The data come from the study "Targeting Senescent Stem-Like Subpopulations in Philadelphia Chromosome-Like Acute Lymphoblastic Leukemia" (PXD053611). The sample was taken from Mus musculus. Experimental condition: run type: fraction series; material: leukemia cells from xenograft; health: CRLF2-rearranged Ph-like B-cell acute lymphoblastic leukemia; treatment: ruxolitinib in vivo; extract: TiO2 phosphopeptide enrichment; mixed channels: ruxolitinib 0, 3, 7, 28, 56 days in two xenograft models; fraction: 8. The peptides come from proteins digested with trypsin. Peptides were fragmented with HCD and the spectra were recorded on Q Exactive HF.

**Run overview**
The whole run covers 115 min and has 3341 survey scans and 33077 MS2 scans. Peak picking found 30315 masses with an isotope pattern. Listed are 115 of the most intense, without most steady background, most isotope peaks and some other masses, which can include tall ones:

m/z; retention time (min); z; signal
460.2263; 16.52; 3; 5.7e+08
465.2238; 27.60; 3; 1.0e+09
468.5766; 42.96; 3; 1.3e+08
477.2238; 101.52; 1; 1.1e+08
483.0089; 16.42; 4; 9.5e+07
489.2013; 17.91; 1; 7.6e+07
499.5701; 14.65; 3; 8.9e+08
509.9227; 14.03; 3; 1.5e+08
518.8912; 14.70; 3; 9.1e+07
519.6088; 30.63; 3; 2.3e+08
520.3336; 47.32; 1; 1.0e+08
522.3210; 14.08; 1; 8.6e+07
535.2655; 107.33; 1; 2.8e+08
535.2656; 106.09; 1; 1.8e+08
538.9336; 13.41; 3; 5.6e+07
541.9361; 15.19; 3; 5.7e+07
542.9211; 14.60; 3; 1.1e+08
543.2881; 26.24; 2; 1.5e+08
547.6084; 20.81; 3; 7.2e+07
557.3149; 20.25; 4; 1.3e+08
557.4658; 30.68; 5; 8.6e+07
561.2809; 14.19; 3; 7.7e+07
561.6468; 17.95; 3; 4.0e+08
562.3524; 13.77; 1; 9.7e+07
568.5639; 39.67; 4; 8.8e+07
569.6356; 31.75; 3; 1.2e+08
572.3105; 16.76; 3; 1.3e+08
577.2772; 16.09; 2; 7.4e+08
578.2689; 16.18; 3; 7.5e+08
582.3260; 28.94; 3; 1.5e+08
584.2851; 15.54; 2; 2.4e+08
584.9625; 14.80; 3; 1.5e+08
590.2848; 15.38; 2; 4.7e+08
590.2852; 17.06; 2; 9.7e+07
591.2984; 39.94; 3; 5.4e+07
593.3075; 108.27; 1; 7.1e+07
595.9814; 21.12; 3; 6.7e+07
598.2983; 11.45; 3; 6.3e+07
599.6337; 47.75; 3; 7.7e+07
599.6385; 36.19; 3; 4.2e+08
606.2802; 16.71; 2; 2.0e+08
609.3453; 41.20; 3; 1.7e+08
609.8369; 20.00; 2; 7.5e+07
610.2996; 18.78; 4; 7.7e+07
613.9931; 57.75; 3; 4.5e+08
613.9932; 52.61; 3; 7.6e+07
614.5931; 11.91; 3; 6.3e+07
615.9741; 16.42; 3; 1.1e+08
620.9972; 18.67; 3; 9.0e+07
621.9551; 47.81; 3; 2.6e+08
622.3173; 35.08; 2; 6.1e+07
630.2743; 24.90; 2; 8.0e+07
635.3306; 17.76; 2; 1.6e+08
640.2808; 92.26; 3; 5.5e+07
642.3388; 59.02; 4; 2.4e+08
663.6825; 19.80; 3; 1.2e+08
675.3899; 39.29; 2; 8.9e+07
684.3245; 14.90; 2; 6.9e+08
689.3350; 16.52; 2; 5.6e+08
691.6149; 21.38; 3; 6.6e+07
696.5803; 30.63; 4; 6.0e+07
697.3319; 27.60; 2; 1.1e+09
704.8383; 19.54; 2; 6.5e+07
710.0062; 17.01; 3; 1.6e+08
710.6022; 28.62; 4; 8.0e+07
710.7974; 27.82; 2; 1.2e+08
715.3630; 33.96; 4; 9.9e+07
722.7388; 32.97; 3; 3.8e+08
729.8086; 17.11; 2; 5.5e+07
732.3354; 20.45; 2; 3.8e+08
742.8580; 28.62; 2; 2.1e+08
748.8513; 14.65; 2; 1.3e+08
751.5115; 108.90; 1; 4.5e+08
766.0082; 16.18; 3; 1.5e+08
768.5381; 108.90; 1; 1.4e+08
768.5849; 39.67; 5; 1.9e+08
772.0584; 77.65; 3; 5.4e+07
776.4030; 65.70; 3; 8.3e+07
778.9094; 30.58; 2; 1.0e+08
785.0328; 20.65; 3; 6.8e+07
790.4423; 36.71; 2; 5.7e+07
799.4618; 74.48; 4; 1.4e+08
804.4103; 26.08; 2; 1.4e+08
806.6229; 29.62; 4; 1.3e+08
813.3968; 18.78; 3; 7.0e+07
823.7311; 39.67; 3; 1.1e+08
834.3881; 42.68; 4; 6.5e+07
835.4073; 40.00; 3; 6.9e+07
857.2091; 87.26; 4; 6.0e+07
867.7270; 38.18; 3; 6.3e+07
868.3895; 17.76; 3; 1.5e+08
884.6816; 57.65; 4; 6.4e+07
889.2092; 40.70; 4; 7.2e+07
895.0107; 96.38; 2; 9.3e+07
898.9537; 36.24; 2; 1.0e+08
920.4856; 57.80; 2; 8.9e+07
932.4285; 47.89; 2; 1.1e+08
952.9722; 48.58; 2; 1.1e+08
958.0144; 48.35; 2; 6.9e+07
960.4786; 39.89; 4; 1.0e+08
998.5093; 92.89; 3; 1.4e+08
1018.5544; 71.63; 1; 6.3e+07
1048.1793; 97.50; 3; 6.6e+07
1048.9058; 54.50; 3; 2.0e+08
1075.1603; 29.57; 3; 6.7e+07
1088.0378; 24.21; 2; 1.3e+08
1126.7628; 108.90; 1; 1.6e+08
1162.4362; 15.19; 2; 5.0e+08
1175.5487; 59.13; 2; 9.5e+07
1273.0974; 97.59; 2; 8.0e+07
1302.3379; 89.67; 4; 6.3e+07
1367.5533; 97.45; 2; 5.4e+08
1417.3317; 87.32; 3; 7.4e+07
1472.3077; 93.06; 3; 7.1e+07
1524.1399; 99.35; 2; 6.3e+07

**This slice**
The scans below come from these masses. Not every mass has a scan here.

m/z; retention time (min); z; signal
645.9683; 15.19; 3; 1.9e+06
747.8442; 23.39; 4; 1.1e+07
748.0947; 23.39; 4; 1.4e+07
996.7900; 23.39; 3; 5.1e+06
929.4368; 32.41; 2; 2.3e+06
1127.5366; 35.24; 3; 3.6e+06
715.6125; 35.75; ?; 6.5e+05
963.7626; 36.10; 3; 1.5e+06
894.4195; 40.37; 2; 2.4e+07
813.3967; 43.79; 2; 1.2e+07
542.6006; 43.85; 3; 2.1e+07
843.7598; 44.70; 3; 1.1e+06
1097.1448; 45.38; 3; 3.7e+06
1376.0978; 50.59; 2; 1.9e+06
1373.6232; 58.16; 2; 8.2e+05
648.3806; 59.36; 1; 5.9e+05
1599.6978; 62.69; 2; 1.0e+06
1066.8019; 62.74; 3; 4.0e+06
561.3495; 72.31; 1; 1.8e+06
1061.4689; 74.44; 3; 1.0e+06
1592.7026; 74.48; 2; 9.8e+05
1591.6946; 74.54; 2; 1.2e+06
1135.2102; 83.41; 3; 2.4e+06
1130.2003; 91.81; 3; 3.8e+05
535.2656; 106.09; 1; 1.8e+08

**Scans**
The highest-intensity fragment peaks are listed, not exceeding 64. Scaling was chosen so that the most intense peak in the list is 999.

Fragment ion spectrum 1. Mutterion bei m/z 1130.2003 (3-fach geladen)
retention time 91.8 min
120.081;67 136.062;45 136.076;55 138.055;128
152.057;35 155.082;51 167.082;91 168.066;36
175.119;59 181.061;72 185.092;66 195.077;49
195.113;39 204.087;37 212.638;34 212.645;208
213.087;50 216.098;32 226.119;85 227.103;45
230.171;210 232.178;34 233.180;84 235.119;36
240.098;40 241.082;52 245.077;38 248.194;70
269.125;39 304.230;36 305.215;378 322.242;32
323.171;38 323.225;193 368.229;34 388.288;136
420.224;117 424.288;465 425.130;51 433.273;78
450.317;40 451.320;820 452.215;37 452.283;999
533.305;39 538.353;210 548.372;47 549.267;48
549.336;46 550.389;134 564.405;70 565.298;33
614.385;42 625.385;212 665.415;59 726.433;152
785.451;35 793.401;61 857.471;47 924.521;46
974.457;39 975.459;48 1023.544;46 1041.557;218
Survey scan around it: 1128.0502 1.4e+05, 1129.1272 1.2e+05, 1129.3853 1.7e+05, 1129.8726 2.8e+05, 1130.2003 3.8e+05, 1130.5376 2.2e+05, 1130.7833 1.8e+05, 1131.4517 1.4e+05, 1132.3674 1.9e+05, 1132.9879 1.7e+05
ID: [+304.2071]-FPPPQELS[+79.9663]QDSFGSQ[+0.9840]ASSAPSMTSSK[+304.2071] via the M+1 peak
Assignment confidence: speculative
Also possible: [+304.2071]-FPPPQELS[+79.9663]Q[+0.9840]DSFGSQASSAPSMTSSK[+304.2071] via the M+1 peak (speculative); [+304.2071]-FPPPQELS[+79.9663]QDSFGSQASSAPSMTSSK[+304.2071] via the M+2 peak (speculative); [+304.2071]-FPPPQ[+0.9840]ELS[+79.9663]QDSFGSQASSAPSMTSSK[+304.2071] via the M+1 peak (speculative)
The 1 Da shift has two readings: isotope or deamidation.
Matched peaks (first sequence):
452.283  b1
451.320  y1
424.288  a1
305.215  intact tag
1041.557  y7
625.385  y3
538.353  y2
726.433  y4
420.224  int. PPPQ
167.082  int. PS-18
226.119  int. PQ
120.081  F immonium
185.092  int. PS
549.267  int. PPPQE
857.471  y5
549.336  b2
1023.544  y7-18
195.113  int. PP
323.171  int. PPQ
452.215  int. PPQE
565.298  int. PPQEL

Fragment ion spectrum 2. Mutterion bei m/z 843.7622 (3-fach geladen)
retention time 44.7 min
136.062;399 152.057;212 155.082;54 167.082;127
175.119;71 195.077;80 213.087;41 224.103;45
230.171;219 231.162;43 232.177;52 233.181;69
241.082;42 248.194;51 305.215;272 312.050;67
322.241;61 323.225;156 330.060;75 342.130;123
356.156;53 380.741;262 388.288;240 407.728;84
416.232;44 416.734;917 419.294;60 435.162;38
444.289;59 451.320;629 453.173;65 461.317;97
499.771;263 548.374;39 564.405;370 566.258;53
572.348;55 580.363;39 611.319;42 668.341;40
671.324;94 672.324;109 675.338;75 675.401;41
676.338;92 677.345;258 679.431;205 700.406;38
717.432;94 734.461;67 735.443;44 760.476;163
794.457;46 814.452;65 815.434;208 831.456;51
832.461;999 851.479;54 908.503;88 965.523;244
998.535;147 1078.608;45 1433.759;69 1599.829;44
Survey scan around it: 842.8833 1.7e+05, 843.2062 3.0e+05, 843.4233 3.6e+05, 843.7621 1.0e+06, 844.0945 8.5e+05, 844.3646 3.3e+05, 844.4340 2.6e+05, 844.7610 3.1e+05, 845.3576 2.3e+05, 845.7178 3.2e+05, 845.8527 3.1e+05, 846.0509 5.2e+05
ID: [+304.2071]-RQQDPS[+79.9663]PGSNLGGGDDLK[+304.2071]
Assignment confidence: firm
Matched peaks:
832.461  b4
416.734  b4^2
451.320  y1
564.405  y2
305.215  intact tag
499.771  b6-98^2
677.345  b10-98^2
965.523  y7
815.434  b4-17
679.431  y3
998.535  b6-98
461.317  b1
717.432  b3
908.503  y6
407.728  b4-18^2
1433.759  y12
814.452  b4-18
572.348  b2-17
851.479  y5
155.082  int. PG
356.156  int. PGSN
794.457  y4
1078.608  y8
1599.829  y14-98
231.162  b1^2
213.087  int. DP
700.406  b3-17

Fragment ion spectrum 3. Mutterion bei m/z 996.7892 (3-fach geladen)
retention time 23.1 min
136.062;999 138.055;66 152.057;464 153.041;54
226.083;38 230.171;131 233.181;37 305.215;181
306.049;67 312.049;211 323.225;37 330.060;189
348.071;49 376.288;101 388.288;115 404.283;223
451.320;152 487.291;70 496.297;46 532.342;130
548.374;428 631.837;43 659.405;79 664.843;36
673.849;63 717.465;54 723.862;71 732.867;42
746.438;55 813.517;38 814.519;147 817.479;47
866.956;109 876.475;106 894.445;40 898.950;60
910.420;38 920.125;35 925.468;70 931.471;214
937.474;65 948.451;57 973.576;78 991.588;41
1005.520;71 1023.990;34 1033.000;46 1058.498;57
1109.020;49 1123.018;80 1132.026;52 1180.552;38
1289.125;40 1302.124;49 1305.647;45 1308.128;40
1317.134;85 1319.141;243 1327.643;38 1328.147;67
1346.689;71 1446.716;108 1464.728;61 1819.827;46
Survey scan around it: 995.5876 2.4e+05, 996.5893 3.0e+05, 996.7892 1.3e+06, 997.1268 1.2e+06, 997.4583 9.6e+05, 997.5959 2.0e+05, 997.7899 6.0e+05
ID: [+304.2071]-VQSQEETRS[+79.9663]DEEDRAS[+79.9663]EPK[+304.2071]
Assignment confidence: good
Also possible: [+304.2071]-VQSQEET[+79.9663]RSDEEDRAS[+79.9663]EPK[+304.2071] (speculative)
Too few site-determining ions to place the modification firmly.
Matched peaks (first sequence):
548.374  y2
404.283  b1
305.215  intact tag
451.320  y1
532.342  b2
1446.716  b10-98
876.475  b5
376.288  a1
659.405  y3-18
973.576  y6-98
1346.689  y9-98
1005.520  b6
723.862  b10-98^2
487.291  y6-98^2
673.849  y9-98^2
746.438  y4-98
817.479  y5-98
1819.827  b13-98
631.837  b8^2
910.420  b13-98^2
1023.990  b15-98^2

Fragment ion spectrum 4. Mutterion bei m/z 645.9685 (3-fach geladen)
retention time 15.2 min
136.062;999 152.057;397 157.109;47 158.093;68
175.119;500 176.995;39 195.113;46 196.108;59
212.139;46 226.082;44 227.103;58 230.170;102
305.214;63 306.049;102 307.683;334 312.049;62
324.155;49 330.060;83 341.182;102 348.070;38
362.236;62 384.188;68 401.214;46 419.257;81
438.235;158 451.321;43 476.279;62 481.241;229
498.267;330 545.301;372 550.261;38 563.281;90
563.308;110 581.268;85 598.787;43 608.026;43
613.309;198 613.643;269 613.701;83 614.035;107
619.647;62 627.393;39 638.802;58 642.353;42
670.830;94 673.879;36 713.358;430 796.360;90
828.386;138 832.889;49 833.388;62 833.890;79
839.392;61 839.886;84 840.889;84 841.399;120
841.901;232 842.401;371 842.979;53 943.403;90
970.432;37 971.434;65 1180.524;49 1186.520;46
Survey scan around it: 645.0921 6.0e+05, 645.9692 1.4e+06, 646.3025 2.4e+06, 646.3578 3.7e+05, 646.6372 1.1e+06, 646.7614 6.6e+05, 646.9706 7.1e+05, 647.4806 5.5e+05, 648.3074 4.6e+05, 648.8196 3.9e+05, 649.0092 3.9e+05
ID: [+304.2071]-GGGS[+79.9663]PPRDDSQPPER
Assignment confidence: firm
Matched peaks:
175.119  y1
713.358  y6
545.301  b4-98
498.267  y4
613.643  precursor-98^3 13C
481.241  y4-17
613.309  precursor-98^3
828.386  y7
670.830  b11-98^2
943.403  y8
563.281  b9-98^2
581.268  int. PPRDD
419.257  b2
158.093  y1-17
384.188  y3-17
305.214  intact tag
362.236  b1
476.279  b3
638.802  y11-17^2
324.155  int. PPE
157.109  y1-18
401.214  y3
598.787  y10^2
642.353  b5-98
550.261  y9^2

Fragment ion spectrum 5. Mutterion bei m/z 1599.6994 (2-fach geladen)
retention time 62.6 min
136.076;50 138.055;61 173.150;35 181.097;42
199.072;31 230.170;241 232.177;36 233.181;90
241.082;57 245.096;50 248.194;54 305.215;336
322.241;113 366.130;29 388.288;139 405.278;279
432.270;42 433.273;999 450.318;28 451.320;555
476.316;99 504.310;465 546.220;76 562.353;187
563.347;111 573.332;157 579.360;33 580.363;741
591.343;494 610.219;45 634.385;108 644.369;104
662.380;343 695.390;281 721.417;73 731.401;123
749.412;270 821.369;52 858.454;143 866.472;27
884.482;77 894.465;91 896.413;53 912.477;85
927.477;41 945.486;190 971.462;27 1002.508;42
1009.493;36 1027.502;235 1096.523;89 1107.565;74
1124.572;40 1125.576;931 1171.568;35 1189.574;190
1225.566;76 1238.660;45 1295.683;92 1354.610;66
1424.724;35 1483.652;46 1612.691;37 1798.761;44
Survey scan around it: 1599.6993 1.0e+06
ID: [+304.2071]-QASASYDS[+79.9663]EEEEEGLPM[+15.9949]SYDEK[+304.2071]
Assignment confidence: firm
Matched peaks:
433.273  b1
1125.576  y7-64
580.363  y2
451.320  y1
591.343  b3
504.310  b2
662.380  b4
305.215  intact tag
695.390  y3
405.278  a1
749.412  b5
1027.502  b7
945.486  y5
1189.574  y7
562.353  y2-18
573.332  b3-18
858.454  y4
731.401  b5-18
563.347  a3
634.385  a4
644.369  b4-18
476.316  a2
1295.683  y9-64
894.465  b6-18
1096.523  b8-98
912.477  b6
884.482  a6
1225.566  b9-98
721.417  a5
1354.610  b10-98
136.076  Y immonium
245.096  int. PM[+15.9949]
1483.652  b11-98
1238.660  y8-64
610.219  int. PM[+15.9949]SYD
1798.761  b14-98
927.477  y5-18
1612.691  b12-98
1009.493  b7-18
1171.568  y7-18
1424.724  y10-64
366.130  int. SYD

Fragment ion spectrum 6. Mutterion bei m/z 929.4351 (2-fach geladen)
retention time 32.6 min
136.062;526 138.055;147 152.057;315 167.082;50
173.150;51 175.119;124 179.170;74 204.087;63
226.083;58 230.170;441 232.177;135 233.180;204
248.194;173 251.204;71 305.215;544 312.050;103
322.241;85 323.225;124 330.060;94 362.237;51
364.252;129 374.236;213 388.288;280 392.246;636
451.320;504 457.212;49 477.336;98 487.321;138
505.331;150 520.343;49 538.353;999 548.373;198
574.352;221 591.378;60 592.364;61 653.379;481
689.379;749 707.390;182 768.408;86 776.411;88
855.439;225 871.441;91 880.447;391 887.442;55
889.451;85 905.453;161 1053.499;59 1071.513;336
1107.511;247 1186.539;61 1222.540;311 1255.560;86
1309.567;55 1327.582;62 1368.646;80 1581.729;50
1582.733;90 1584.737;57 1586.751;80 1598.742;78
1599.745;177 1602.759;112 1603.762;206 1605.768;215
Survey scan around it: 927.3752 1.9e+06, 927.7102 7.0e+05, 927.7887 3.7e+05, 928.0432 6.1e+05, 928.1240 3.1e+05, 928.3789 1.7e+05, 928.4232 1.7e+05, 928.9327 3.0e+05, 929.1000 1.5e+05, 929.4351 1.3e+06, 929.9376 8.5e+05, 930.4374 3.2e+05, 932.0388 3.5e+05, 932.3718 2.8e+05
ID: [+304.2071]-SLSDS[+79.9663]ESDDSK[+304.2071]
Assignment confidence: tentative
Also possible: [+304.2071]-SLS[+79.9663]DSESDDSK[+304.2071] (speculative)
Too few site-determining ions to place the modification firmly.
Matched peaks (first sequence):
538.353  y2
689.379  b4-18
392.246  b1
305.215  intact tag
451.320  y1
653.379  y3
880.447  precursor-98^2
1222.540  b9-98
1107.511  b8-98
855.439  y5
574.352  b3-18
707.390  b4
905.453  b6-98
505.331  b2
487.321  b2-18
364.252  a1
477.336  a2
776.411  b5-98
768.408  y4
1255.560  y9-98
1368.646  y10-98
592.364  b3
1053.499  y7-98
1309.567  b10-98
520.343  y2-18

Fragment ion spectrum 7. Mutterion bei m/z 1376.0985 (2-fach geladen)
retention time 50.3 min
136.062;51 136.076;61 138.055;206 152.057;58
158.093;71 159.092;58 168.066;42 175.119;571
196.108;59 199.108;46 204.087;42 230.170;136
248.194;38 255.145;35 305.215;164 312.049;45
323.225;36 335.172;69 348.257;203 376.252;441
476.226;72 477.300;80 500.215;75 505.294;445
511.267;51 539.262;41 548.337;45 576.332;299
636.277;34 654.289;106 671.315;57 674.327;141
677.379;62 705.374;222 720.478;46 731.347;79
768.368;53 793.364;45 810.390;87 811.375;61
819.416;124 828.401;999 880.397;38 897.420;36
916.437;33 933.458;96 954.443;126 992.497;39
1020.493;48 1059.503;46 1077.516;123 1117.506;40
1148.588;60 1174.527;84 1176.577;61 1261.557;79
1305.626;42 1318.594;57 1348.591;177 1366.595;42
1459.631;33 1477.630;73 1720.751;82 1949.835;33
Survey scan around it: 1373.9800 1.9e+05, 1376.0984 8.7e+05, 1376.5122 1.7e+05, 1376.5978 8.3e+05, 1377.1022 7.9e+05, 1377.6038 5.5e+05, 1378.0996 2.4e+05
ID: [+304.2071]-AEAENNSGVESSGYGS[+79.9663]PGPTWDR
Assignment confidence: firm
Matched peaks:
828.401  y7
175.119  y1
505.294  b2
376.252  b1
576.332  b3
705.374  b4
348.257  a1
1348.591  y13-98
305.215  intact tag
674.327  y5
954.443  y9-98
819.416  b5
1077.516  b8
654.289  int. PGPTWD
933.458  b6
810.390  y7-18
1174.527  y11-98
1720.751  y17-98
477.300  a2
1261.557  y12-98
731.347  y6
500.215  int. PTWD
1477.630  y14-98
476.226  y3
158.093  y1-17
677.379  a4
136.076  Y immonium
1176.577  b9
811.375  y7-17
1148.588  a9
159.092  W immonium
1020.493  b7
1059.503  b8-18
199.108  int. PT
548.337  a3
1305.626  b10
539.262  int. PGPTW
1117.506  y10-98
992.497  a7
897.420  y8-98
916.437  b6-17

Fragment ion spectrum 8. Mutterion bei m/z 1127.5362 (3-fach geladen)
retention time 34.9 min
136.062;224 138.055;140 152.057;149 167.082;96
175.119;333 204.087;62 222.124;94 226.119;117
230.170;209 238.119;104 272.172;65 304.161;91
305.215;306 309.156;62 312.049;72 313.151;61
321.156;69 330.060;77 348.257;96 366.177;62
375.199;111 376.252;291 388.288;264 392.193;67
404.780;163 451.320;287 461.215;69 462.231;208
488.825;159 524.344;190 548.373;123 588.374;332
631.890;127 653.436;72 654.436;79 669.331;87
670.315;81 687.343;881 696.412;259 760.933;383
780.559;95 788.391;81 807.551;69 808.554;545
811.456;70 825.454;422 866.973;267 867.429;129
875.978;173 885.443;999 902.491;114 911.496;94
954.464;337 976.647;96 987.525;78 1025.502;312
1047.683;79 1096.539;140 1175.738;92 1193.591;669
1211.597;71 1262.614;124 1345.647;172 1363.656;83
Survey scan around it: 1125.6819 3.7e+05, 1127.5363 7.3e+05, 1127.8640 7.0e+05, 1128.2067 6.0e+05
ID: [+304.2071]-AK[+304.2071]PAAQSEEETATS[+79.9663]PAAS[+79.9663]PTPQSAER
Assignment confidence: fair
Also possible: [+304.2071]-AK[+304.2071]PAAQSEEET[+79.9663]ATSPAAS[+79.9663]PTPQSAER (speculative); [+304.2071]-AK[+304.2071]PAAQSEEETAT[+79.9663]SPAAS[+79.9663]PTPQSAER (speculative)
Too few site-determining ions to place the modification firmly.
Matched peaks (first sequence):
885.443  y8
687.343  y6
1193.591  y12-98
808.554  b2
825.454  b10^2
760.933  b9^2
954.464  y9-98
175.119  y1
588.374  b6^2
1025.502  y10-98
305.215  intact tag
376.252  b1
866.973  b11-18^2
696.412  b8^2
462.231  y4
524.344  b5^2
875.978  b11^2
404.780  b2^2
488.825  b4^2
1096.539  y11-98
867.429  y8-18
631.890  b7^2
226.119  int. PQ
902.491  b12-18^2
375.199  y3
348.257  a1
976.647  b4
780.559  a2
911.496  b12^2
1175.738  b6
304.161  y2
669.331  y6-18
670.315  y6-17
788.391  y7
1047.683  b5
313.151  int. PQS

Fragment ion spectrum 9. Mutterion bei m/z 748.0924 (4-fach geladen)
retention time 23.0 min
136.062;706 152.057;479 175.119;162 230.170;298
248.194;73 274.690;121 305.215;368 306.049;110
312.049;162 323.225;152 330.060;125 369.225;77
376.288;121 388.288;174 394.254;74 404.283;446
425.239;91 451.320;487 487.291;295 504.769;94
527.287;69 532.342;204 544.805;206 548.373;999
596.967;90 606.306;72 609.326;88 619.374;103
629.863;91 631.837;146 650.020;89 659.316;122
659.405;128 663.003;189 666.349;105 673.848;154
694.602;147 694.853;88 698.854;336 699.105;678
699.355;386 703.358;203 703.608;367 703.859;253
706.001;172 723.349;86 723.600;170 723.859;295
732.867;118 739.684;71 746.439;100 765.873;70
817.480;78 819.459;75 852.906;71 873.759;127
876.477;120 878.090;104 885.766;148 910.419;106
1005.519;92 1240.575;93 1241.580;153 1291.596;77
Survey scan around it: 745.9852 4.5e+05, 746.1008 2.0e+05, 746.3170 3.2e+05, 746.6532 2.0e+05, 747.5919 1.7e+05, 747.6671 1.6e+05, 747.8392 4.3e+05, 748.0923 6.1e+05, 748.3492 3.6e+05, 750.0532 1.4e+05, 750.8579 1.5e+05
ID: [+304.2071]-VQSQEETRS[+79.9663]DEEDRAS[+79.9663]EPK[+304.2071] via the M+1 peak
Assignment confidence: good
Also possible: [+304.2071]-VQSQEET[+79.9663]RSDEEDRAS[+79.9663]EPK[+304.2071] via the M+1 peak (speculative)
Too few site-determining ions to place the modification firmly.
Matched peaks (first sequence):
548.373  y2
451.320  y1
404.283  b1
305.215  intact tag
723.859  b10-98^2
487.291  y6-98^2
544.805  y7-98^2
532.342  b2
723.600  precursor-98^4 13C
673.848  y9-98^2
631.837  b8^2
659.405  y3-18
376.288  a1
274.690  y2^2
876.477  b5
910.419  b13-98^2
666.349  b9-98^2
619.374  b3
746.439  y4-98
1005.519  b6
609.326  y8-98^2
723.349  precursor-98^4
817.480  y5-98
852.906  b12-98^2

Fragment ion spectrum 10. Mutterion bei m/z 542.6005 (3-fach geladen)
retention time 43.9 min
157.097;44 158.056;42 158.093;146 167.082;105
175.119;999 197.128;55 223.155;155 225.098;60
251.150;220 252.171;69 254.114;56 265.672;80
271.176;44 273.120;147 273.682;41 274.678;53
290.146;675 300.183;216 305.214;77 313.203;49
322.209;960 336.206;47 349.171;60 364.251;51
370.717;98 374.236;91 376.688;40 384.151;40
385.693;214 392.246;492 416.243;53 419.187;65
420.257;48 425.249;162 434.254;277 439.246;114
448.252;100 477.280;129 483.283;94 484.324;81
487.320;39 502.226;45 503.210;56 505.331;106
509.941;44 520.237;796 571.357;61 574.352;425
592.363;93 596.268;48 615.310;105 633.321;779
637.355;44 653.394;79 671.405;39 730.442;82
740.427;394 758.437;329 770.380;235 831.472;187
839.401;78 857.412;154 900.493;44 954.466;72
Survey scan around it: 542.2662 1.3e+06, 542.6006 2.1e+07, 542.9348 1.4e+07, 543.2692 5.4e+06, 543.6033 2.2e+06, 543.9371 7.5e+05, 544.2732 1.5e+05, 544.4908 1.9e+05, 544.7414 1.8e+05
ID: [+304.2071]-SLS[+79.9663]PSHLTEDR
Assignment confidence: firm
Matched peaks:
175.119  y1
520.237  y4
633.321  y5
290.146  y2
392.246  b1
574.352  b3-98
758.437  b5-98
770.380  y6
251.150  int. HL
385.693  y6^2
223.155  int. HL-28
857.412  y7
273.120  y2-17
158.093  y1-17
505.331  b2
615.310  y5-18
448.252  b6-98^2
839.401  y7-18
305.214  intact tag
954.466  y8
419.187  y3
225.098  int. SH
503.210  y4-17
364.251  a1
502.226  y4-18
509.941  precursor-98^3
376.688  y6-18^2
671.405  b4-98
487.320  b2-18

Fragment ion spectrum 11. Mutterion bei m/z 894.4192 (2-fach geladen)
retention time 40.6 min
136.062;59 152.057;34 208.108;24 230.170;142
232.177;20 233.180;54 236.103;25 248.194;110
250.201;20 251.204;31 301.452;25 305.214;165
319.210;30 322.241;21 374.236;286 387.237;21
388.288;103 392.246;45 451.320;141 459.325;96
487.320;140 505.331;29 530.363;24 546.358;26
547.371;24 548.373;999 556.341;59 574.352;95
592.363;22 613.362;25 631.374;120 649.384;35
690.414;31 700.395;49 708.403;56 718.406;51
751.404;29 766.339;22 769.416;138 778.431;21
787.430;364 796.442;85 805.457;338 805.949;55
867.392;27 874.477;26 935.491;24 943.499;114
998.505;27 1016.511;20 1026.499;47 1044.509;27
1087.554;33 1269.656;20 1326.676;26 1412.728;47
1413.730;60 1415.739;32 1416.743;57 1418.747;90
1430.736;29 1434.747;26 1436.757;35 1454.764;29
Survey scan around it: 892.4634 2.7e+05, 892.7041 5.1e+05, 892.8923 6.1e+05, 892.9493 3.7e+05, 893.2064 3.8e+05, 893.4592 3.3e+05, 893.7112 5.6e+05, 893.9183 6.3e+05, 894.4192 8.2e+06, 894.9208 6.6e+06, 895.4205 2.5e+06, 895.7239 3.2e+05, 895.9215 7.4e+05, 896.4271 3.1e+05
ID: [+304.2071]-SLSGS[+79.9663]S[+79.9663]PC[+57.0215]PK[+304.2071]
Assignment confidence: firm
Matched peaks:
548.373  y2
805.457  y4
305.214  intact tag
451.320  y1
487.320  b2-18
631.374  b4-18
574.352  b3-18
708.403  y3
718.406  b5-98
392.246  b1
649.384  b4
505.331  b2
874.477  y5-98
530.363  y2-18
592.363  b3

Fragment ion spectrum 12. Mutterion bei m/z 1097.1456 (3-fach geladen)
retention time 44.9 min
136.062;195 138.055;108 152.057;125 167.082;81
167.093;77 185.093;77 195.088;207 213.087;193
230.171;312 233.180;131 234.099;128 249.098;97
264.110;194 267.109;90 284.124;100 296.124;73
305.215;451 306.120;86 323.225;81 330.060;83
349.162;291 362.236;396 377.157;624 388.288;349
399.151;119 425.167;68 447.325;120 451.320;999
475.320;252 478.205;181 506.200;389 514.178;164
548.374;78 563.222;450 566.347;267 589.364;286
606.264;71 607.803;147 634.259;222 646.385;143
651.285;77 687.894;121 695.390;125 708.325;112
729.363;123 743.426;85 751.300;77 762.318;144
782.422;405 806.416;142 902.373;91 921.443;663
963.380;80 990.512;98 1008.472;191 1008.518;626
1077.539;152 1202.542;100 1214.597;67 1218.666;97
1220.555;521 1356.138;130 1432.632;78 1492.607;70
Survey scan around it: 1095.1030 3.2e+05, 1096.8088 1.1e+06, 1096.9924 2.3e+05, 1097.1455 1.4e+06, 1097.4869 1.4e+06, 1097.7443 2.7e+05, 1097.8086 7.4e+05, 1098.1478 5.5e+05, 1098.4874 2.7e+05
ID: [+304.2071]-GLNGC[+57.0215]DSPDPDADDSVGHS[+79.9663]PESEDK[+304.2071] via the M+1 peak
Assignment confidence: firm
Matched peaks:
451.320  y1
921.443  b6
1008.518  y6
1220.555  b9
305.215  intact tag
782.422  y4
362.236  b1
589.364  b3
566.347  y2
475.320  b2
195.088  int. GH
213.087  int. PD
1008.472  b7
514.178  int. PDADD
1077.539  y7-98
607.803  y8-98^2
646.385  b4
806.416  b5
695.390  y3
729.363  y11-98^2
447.325  a2
399.151  int. DPDA
1202.542  b9-18
284.124  int. PDA
990.512  y6-18
167.082  int. SP-18
1432.632  b11
185.093  int. SP
167.093  int. GH-28
425.167  int. PDPD
1214.597  y8-98

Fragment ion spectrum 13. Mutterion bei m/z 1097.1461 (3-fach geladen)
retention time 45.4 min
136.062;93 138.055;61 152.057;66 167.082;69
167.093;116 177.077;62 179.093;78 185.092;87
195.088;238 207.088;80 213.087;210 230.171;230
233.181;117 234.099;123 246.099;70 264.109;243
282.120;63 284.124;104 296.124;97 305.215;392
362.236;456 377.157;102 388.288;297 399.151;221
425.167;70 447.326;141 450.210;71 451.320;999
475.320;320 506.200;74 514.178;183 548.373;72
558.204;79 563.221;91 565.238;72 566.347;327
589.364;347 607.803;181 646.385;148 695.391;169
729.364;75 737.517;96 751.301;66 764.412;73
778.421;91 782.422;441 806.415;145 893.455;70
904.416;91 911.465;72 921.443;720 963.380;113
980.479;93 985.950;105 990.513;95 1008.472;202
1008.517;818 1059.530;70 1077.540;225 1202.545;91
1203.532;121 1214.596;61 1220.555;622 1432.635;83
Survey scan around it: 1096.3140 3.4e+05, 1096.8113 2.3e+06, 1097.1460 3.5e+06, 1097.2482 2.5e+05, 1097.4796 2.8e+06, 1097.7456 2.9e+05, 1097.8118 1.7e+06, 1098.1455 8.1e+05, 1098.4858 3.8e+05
ID: [+304.2071]-GLNGC[+57.0215]DSPDPDADDSVGHS[+79.9663]PESEDK[+304.2071] via the M+1 peak
Assignment confidence: firm
Matched peaks:
451.320  y1
1008.517  y6
921.443  b6
1220.555  b9
362.236  b1
782.422  y4
305.215  intact tag
589.364  b3
566.347  y2
475.320  b2
195.088  int. GH
1077.540  y7-98
399.151  int. DPDA
213.087  int. PD
1008.472  b7
514.178  int. PDADD
607.803  y8-98^2
695.391  y3
646.385  b4
806.415  b5
447.326  a2
1203.532  b9-17
167.093  int. GH-28
985.950  y16-98^2
284.124  int. PDA
990.513  y6-18
980.479  a7
778.421  a5
904.416  b6-17
1202.545  b9-18
185.092  int. SP
1432.635  b11
558.204  int. PESED
729.364  y11-98^2
764.412  y4-18
911.465  y5
425.167  int. PDPD
893.455  y5-18
167.082  int. SP-18
1214.596  y8-98

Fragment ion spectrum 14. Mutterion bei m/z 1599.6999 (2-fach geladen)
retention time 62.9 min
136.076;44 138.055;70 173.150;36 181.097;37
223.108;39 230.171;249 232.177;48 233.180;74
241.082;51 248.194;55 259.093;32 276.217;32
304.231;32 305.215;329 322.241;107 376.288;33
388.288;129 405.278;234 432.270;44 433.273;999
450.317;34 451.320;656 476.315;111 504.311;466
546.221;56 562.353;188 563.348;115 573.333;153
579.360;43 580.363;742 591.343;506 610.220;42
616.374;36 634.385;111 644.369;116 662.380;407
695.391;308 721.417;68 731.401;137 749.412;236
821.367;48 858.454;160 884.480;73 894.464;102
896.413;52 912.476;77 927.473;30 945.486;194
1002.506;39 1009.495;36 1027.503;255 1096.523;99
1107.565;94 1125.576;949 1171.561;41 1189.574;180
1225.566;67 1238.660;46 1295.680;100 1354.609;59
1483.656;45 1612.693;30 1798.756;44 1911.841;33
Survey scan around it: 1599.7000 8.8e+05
The same precursor as scan 5 and at about the same time. Shared peaks include that scan's b6, b7, y1, y2, y3, y4, y5 and y7.
ID: [+304.2071]-QASASYDS[+79.9663]EEEEEGLPM[+15.9949]SYDEK[+304.2071]
Assignment confidence: firm
Matched peaks:
433.273  b1
1125.576  y7-64
580.363  y2
451.320  y1
591.343  b3
504.311  b2
662.380  b4
305.215  intact tag
695.391  y3
1027.503  b7
749.412  b5
405.278  a1
945.486  y5
562.353  y2-18
1189.574  y7
858.454  y4
573.333  b3-18
731.401  b5-18
644.369  b4-18
563.348  a3
634.385  a4
476.315  a2
894.464  b6-18
1295.680  y9-64
1096.523  b8-98
912.476  b6
884.480  a6
721.417  a5
1225.566  b9-98
1354.609  b10-98
241.082  int. EE-18
1238.660  y8-64
1483.656  b11-98
1798.756  b14-98
136.076  Y immonium
610.220  int. PM[+15.9949]SYD
1171.561  y7-18
1009.495  b7-18
1911.841  b15-98
259.093  int. EE
1612.693  b12-98
927.473  y5-18

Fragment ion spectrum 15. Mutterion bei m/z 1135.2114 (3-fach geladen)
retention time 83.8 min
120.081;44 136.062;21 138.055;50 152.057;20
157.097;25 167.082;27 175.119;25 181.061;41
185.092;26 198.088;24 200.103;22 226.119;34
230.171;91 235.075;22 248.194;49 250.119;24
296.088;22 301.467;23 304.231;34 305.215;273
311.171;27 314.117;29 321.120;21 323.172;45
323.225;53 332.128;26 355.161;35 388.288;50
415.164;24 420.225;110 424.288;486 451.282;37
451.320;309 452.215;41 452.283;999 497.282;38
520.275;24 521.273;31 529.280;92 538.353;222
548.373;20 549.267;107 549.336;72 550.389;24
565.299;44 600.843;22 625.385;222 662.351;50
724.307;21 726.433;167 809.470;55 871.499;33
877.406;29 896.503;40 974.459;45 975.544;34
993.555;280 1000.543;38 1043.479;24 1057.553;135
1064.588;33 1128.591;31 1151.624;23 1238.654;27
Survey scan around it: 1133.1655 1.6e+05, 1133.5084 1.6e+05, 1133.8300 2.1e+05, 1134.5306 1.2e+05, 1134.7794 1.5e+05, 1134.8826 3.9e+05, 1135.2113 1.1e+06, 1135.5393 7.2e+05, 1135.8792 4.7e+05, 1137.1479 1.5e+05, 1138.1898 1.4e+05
ID: [+304.2071]-FPPPQELSQDSFGSQAS[+79.9663]SAPSM[+15.9949]TSSK[+304.2071] via the M+1 peak
Assignment confidence: speculative
Also possible: [+304.2071]-FPPPQELSQDSFGSQASS[+79.9663]APSM[+15.9949]TSSK[+304.2071] via the M+1 peak (speculative); [+304.2071]-FPPPQELSQDS[+79.9663]FGSQASSAPSM[+15.9949]TSSK[+304.2071] via the M+1 peak (speculative); [+304.2071]-FPPPQELS[+79.9663]QDSFGSQASSAPSM[+15.9949]TSSK[+304.2071] via the M+1 peak (speculative)
Too few site-determining ions to place the modification firmly.
Matched peaks (first sequence):
452.283  b1
424.288  a1
451.320  y1
993.555  y7-64
305.215  intact tag
538.353  y2
625.385  y3
726.433  y4
1057.553  y7
420.225  int. PPPQ
549.267  int. PPPQE
529.280  y7^2
549.336  b2
809.470  y5-64
662.351  int. PPPQEL
323.172  int. PPQ
120.081  F immonium
565.299  int. PPQEL
452.215  int. PPQE
896.503  y6-64
497.282  y7-64^2
1000.543  b6
355.161  int. PQE
226.119  int. PQ
1064.588  y8-64
871.499  b5
1128.591  y8
314.117  int. PSM[+15.9949]-18
167.082  int. PS-18
185.092  int. PS
332.128  int. PSM[+15.9949]
157.097  int. PS-28
520.275  y7-18^2
1151.624  y9-64
235.075  int. SM[+15.9949]
200.103  int. QA

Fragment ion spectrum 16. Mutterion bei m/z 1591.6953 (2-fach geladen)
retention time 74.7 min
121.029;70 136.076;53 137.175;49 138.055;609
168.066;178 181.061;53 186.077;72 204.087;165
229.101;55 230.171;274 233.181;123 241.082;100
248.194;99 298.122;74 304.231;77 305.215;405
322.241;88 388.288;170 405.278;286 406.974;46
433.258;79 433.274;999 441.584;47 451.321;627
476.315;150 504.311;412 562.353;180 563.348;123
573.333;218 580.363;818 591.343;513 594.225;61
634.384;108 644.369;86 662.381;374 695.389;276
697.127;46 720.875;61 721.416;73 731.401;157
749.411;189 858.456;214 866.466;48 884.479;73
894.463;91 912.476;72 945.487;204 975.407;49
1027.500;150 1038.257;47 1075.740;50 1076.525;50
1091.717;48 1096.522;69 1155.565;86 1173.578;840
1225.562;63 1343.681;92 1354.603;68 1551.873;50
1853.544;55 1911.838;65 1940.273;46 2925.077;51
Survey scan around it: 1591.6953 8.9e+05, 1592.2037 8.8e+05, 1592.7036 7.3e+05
Against scan 5, this peptide measures about 16.01 Da lighter. The peaks in common include scan 5's b5, b6, b7, y1, y2, y3, y4 and y5. Shifted by that mass: scan 5's y7 to 1173.578.
ID: [+304.2071]-QASASYDS[+79.9663]EEEEEGLPMSYDEK[+304.2071]
Assignment confidence: firm
Matched peaks:
433.274  b1
1173.578  y7
580.363  y2
451.321  y1
591.343  b3
504.311  b2
305.215  intact tag
662.381  b4
405.278  a1
695.389  y3
573.333  b3-18
858.456  y4
945.487  y5
749.411  b5
562.353  y2-18
731.401  b5-18
476.315  a2
1027.500  b7
563.348  a3
634.384  a4
1343.681  y9
894.463  b6-18
1155.565  y7-18
644.369  b4-18
721.416  a5
884.479  a6
912.476  b6
1096.522  b8-98
1354.603  b10-98
1911.838  b15-98
1225.562  b9-98
594.225  int. PMSYD
229.101  int. PM
136.076  Y immonium
1076.525  y6

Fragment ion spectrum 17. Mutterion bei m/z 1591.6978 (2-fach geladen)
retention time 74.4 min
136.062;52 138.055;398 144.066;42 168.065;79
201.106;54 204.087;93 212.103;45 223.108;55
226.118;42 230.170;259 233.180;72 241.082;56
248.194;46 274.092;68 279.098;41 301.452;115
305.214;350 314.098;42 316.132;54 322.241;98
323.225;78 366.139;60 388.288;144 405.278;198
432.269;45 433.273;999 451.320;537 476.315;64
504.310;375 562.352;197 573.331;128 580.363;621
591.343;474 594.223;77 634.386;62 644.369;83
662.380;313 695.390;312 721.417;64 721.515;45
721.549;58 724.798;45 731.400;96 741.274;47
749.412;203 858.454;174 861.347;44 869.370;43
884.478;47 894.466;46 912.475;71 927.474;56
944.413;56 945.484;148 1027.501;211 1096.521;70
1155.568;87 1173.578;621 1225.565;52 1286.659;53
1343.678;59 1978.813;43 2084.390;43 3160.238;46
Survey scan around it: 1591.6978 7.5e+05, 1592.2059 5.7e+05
Same precursor as scan 16 and at about the same time. Recurring here: that scan's b7, y1, y2, y3, y4, y5, y7 and y9.
ID: [+304.2071]-QASASYDS[+79.9663]EEEEEGLPMSYDEK[+304.2071]
Assignment confidence: firm
Matched peaks:
433.273  b1
1173.578  y7
580.363  y2
451.320  y1
591.343  b3
504.310  b2
305.214  intact tag
662.380  b4
695.390  y3
1027.501  b7
749.412  b5
405.278  a1
562.352  y2-18
858.454  y4
945.484  y5
573.331  b3-18
731.400  b5-18
1155.568  y7-18
644.369  b4-18
594.223  int. PMSYD
912.475  b6
1096.521  b8-98
476.315  a2
721.417  a5
634.386  a4
1343.678  y9
927.474  y5-18
316.132  int. PMS
1286.659  y8
1225.565  b9-98
884.478  a6
894.466  b6-18
279.098  int. YD

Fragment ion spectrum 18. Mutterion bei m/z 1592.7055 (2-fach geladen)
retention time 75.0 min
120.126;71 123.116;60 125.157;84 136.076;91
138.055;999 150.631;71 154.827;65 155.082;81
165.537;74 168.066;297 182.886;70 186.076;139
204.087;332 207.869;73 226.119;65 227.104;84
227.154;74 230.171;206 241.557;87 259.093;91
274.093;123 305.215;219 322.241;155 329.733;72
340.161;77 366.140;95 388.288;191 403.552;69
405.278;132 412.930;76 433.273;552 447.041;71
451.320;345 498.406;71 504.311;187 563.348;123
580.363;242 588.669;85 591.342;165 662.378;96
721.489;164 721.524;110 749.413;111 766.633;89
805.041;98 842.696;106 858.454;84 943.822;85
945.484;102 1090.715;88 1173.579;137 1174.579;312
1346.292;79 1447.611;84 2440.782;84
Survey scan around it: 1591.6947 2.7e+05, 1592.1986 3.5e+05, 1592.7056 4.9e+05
ID: [+304.2071]-QASASY[+79.9663]DSEEEEEGLPMSYDEK[+304.2071] via the M+2 peak
Assignment confidence: fair
Also possible: [+304.2071]-QASASYDS[+79.9663]EEEEEGLPMSYDEK[+304.2071] via the M+2 peak (speculative)
Too few site-determining ions to place the modification firmly.
Matched peaks (first sequence):
433.273  b1
451.320  y1
1174.579  y7 13C
580.363  y2
305.215  intact tag
504.311  b2
591.342  b3
1173.579  y7
405.278  a1
563.348  a3
749.413  b5
945.484  y5
662.378  b4
136.076  Y immonium
858.454  y4

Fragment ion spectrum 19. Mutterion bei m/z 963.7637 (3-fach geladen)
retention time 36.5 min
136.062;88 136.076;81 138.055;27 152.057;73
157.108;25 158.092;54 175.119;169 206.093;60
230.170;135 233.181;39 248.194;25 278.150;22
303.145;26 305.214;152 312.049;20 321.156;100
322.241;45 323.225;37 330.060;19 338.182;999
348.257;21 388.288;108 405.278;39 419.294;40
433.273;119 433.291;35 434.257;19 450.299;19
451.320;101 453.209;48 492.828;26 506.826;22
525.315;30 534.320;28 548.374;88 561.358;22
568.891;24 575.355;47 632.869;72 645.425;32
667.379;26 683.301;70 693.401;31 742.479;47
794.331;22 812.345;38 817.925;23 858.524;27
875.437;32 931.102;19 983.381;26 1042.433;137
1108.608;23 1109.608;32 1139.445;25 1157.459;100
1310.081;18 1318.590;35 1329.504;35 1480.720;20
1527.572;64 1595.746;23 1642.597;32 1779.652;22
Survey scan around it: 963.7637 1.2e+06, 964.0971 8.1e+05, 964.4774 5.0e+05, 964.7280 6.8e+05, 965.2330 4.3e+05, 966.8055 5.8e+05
ID: [+304.2071]-QK[+304.2071]FHDS[+79.9663]EGDDTEETEDYR
Assignment confidence: firm
Matched peaks:
338.182  y2
175.119  y1
305.214  intact tag
1042.433  y8
433.273  b1
321.156  y2-17
1157.459  y9
136.076  Y immonium
632.869  b5^2
683.301  y5
1527.572  y13-98
158.092  y1-17
453.209  y3
575.355  b4^2
405.278  a1
812.345  y6
433.291  b2^2
1329.504  y11
1642.597  y14-98
875.437  b10-98^2
667.379  b6-98^2
1139.445  y9-18
157.108  y1-18
817.925  b9-98^2
1779.652  y15-98
794.331  y6-18
506.826  b3^2
931.102  precursor-98^3

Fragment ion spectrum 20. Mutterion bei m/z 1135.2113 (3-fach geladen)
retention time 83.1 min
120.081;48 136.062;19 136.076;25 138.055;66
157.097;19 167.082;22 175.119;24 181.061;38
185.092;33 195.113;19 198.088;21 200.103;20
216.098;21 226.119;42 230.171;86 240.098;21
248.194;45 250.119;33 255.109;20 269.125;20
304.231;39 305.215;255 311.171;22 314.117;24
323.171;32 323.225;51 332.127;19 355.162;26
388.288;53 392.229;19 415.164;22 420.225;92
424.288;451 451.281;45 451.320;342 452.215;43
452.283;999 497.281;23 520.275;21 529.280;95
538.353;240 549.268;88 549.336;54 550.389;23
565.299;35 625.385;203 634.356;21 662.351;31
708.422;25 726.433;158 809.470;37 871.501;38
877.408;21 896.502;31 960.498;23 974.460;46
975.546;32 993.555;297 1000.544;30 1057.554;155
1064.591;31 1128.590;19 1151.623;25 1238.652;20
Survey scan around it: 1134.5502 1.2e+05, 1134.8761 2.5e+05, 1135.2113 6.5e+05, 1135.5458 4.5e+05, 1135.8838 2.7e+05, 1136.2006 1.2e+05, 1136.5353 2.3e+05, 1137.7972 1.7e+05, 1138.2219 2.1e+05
ID: [+304.2071]-FPPPQELS[+79.9663]QDSFGSQASSAPSM[+15.9949]TSSK[+304.2071] via the M+1 peak
Assignment confidence: speculative
Also possible: [+304.2071]-FPPPQELSQDSFGSQAS[+79.9663]SAPSM[+15.9949]TSSK[+304.2071] via the M+1 peak (speculative); [+304.2071]-FPPPQELSQDSFGSQASS[+79.9663]APSM[+15.9949]TSSK[+304.2071] via the M+1 peak (speculative); [+304.2071]-FPPPQELSQDS[+79.9663]FGSQASSAPSM[+15.9949]TSSK[+304.2071] via the M+1 peak (speculative)
Too few site-determining ions to place the modification firmly.
Matched peaks (first sequence):
452.283  b1
424.288  a1
451.320  y1
993.555  y7-64
305.215  intact tag
538.353  y2
625.385  y3
726.433  y4
1057.554  y7
529.280  y7^2
420.225  int. PPPQ
549.268  int. PPPQE
549.336  b2
120.081  F immonium
452.215  int. PPQE
226.119  int. PQ
871.501  b5
809.470  y5-64
565.299  int. PPQEL
185.092  int. PS
323.171  int. PPQ
1064.591  y8-64
662.351  int. PPPQEL
896.502  y6-64
1000.544  b6
355.162  int. PQE
1151.623  y9-64
708.422  y4-18
314.117  int. PSM[+15.9949]-18
960.498  y6
497.281  y7-64^2
167.082  int. PS-18
216.098  int. SQ
520.275  y7-18^2
198.088  int. SQ-18
200.103  int. QA
1238.652  y10-64
157.097  int. PS-28
1128.590  y8
332.127  int. PSM[+15.9949]
195.113  int. PP

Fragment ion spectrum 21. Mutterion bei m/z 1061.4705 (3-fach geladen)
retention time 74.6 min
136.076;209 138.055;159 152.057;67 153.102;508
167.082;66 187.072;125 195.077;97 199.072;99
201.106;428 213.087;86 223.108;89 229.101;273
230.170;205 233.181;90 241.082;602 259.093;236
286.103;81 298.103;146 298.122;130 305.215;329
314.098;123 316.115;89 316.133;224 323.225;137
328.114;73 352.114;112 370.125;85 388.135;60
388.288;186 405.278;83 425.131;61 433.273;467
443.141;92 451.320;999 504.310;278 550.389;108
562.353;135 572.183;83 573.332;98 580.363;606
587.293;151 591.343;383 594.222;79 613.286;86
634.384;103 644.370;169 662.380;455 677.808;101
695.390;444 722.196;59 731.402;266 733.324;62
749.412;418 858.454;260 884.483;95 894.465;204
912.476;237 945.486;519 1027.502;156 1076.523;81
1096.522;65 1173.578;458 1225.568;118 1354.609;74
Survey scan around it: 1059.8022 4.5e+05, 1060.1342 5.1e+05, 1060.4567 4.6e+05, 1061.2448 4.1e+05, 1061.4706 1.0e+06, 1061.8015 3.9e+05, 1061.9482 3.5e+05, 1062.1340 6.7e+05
Same neutral mass as scan 17, in a different charge state and at about the same time. Shared peaks include that scan's b6, b7, y1, y2, y3, y4, y5 and y7.
ID: [+304.2071]-QASASYDS[+79.9663]EEEEEGLPMSYDEK[+304.2071]
Assignment confidence: firm
Matched peaks:
451.320  y1
580.363  y2
241.082  int. EE-18
945.486  y5
433.273  b1
1173.578  y7
662.380  b4
695.390  y3
201.106  int. PM-28
749.412  b5
591.343  b3
305.215  intact tag
504.310  b2
229.101  int. PM
731.402  b5-18
858.454  y4
912.476  b6
259.093  int. EE
316.133  int. PMS
136.076  Y immonium
894.465  b6-18
644.370  b4-18
1027.502  b7
587.293  y7^2
298.103  int. EEG-18
562.353  y2-18
298.122  int. PMS-18
187.072  int. EG
1225.568  b9-98
634.384  a4
573.332  b3-18
884.483  a6
316.115  int. EEG
370.125  int. EEE-18
405.278  a1
1076.523  y6
594.222  int. PMSYD
1354.609  b10-98
1096.522  b8-98
388.135  int. EEE

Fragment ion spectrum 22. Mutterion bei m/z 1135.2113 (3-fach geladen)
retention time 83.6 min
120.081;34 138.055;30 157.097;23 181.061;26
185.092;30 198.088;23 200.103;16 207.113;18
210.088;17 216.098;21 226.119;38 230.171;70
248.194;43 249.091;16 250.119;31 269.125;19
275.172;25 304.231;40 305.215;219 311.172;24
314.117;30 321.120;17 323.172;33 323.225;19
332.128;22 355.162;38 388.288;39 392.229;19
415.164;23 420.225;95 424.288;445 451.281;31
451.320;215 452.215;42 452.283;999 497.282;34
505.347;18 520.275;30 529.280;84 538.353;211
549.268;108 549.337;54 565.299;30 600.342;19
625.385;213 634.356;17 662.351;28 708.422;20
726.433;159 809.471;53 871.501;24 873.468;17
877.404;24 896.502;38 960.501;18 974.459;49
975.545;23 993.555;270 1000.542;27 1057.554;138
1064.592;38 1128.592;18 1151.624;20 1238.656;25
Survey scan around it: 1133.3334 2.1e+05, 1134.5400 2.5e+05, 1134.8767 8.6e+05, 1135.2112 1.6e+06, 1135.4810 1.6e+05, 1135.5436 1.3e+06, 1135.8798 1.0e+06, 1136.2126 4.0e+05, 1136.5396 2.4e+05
ID: [+304.2071]-FPPPQELS[+79.9663]QDSFGSQASSAPSM[+15.9949]TSSK[+304.2071] via the M+1 peak
Assignment confidence: speculative
Also possible: [+304.2071]-FPPPQELSQDSFGSQAS[+79.9663]SAPSM[+15.9949]TSSK[+304.2071] via the M+1 peak (speculative); [+304.2071]-FPPPQELSQDSFGSQASS[+79.9663]APSM[+15.9949]TSSK[+304.2071] via the M+1 peak (speculative); [+304.2071]-FPPPQELSQDS[+79.9663]FGSQASSAPSM[+15.9949]TSSK[+304.2071] via the M+1 peak (speculative)
Too few site-determining ions to place the modification firmly.
Matched peaks (first sequence):
452.283  b1
424.288  a1
993.555  y7-64
305.215  intact tag
451.320  y1
625.385  y3
538.353  y2
726.433  y4
1057.554  y7
549.268  int. PPPQE
420.225  int. PPPQ
529.280  y7^2
549.337  b2
809.471  y5-64
452.215  int. PPQE
1064.592  y8-64
226.119  int. PQ
355.162  int. PQE
896.502  y6-64
497.282  y7-64^2
120.081  F immonium
323.172  int. PPQ
314.117  int. PSM[+15.9949]-18
185.092  int. PS
565.299  int. PPQEL
520.275  y7-18^2
662.351  int. PPPQEL
1000.542  b6
1238.656  y10-64
871.501  b5
198.088  int. SQ-18
157.097  int. PS-28
332.128  int. PSM[+15.9949]
216.098  int. SQ
1151.624  y9-64
708.422  y4-18
960.501  y6
1128.592  y8
873.468  y5
200.103  int. QA
249.091  int. M[+15.9949]T

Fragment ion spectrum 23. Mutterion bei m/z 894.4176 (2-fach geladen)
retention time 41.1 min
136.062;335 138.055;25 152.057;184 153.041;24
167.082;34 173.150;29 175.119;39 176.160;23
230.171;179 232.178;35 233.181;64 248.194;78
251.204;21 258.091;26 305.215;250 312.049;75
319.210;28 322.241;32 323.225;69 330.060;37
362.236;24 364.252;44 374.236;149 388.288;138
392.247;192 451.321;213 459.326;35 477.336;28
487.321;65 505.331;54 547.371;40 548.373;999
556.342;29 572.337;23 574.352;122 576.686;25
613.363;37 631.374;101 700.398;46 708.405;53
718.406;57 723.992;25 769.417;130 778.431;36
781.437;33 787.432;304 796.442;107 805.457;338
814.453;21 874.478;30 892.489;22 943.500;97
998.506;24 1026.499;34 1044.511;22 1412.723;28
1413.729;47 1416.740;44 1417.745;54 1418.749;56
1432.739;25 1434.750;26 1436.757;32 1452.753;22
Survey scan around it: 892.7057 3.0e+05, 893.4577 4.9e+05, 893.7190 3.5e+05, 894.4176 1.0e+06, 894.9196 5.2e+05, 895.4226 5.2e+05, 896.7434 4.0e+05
The same precursor as scan 11. A modification may sit on another residue here, which would move the fragments between the two sites. The peaks in common include that scan's b1, b2, y1, y2, y3 and y4.
ID: [+304.2071]-SLS[+79.9663]GSS[+79.9663]PC[+57.0215]PK[+304.2071]
Assignment confidence: good
Also possible: [+304.2071]-SLS[+79.9663]GS[+79.9663]SPC[+57.0215]PK[+304.2071] (speculative); [+304.2071]-SLSGS[+79.9663]S[+79.9663]PC[+57.0215]PK[+304.2071] (speculative)
Too few site-determining ions to place the modification firmly.
Matched peaks (first sequence):
548.373  y2
805.457  y4
305.215  intact tag
451.321  y1
392.247  b1
574.352  b3-98
631.374  b4-98
487.321  b2-18
718.406  b5-98
505.331  b2
708.405  y3
364.252  a1
874.478  y5-98
477.336  a2
258.091  int. PC[+57.0215]

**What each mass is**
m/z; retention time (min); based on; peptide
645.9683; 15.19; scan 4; [+304.2071]-GGGS[+79.9663]PPRDDSQPPER
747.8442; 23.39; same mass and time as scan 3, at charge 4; [+304.2071]-VQSQEETRS[+79.9663]DEEDRAS[+79.9663]EPK[+304.2071] (site uncertain)
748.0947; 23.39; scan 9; [+304.2071]-VQSQEETRS[+79.9663]DEEDRAS[+79.9663]EPK[+304.2071] via the M+1 peak (site uncertain)
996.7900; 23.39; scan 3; [+304.2071]-VQSQEETRS[+79.9663]DEEDRAS[+79.9663]EPK[+304.2071] (site uncertain)
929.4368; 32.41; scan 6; [+304.2071]-SLSDS[+79.9663]ESDDSK[+304.2071] (site uncertain)
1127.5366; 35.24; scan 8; [+304.2071]-AK[+304.2071]PAAQSEEETATS[+79.9663]PAAS[+79.9663]PTPQSAER (site uncertain)
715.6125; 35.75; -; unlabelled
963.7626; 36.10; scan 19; [+304.2071]-QK[+304.2071]FHDS[+79.9663]EGDDTEETEDYR
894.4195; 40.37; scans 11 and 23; [+304.2071]-SLSGS[+79.9663]S[+79.9663]PC[+57.0215]PK[+304.2071]
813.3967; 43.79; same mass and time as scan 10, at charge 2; [+304.2071]-SLS[+79.9663]PSHLTEDR
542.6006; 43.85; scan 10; [+304.2071]-SLS[+79.9663]PSHLTEDR
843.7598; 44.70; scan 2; [+304.2071]-RQQDPS[+79.9663]PGSNLGGGDDLK[+304.2071]
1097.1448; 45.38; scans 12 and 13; [+304.2071]-GLNGC[+57.0215]DSPDPDADDSVGHS[+79.9663]PESEDK[+304.2071] via the M+1 peak
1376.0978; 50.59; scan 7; [+304.2071]-AEAENNSGVESSGYGS[+79.9663]PGPTWDR
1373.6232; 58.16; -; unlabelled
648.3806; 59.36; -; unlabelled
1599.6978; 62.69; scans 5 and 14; [+304.2071]-QASASYDS[+79.9663]EEEEEGLPM[+15.9949]SYDEK[+304.2071]
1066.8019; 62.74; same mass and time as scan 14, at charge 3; [+304.2071]-QASASYDS[+79.9663]EEEEEGLPM[+15.9949]SYDEK[+304.2071]
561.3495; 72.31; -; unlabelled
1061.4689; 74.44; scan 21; [+304.2071]-QASASYDS[+79.9663]EEEEEGLPMSYDEK[+304.2071]
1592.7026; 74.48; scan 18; [+304.2071]-QASASY[+79.9663]DSEEEEEGLPMSYDEK[+304.2071] via the M+2 peak (site uncertain)
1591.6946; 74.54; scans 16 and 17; [+304.2071]-QASASYDS[+79.9663]EEEEEGLPMSYDEK[+304.2071]
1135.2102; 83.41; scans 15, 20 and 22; [+304.2071]-FPPPQELS[+79.9663]QDSFGSQASSAPSM[+15.9949]TSSK[+304.2071] via the M+1 peak (only a guess)
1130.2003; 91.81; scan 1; [+304.2071]-FPPPQELS[+79.9663]QDSFGSQ[+0.9840]ASSAPSMTSSK[+304.2071] via the M+1 peak (only a guess)
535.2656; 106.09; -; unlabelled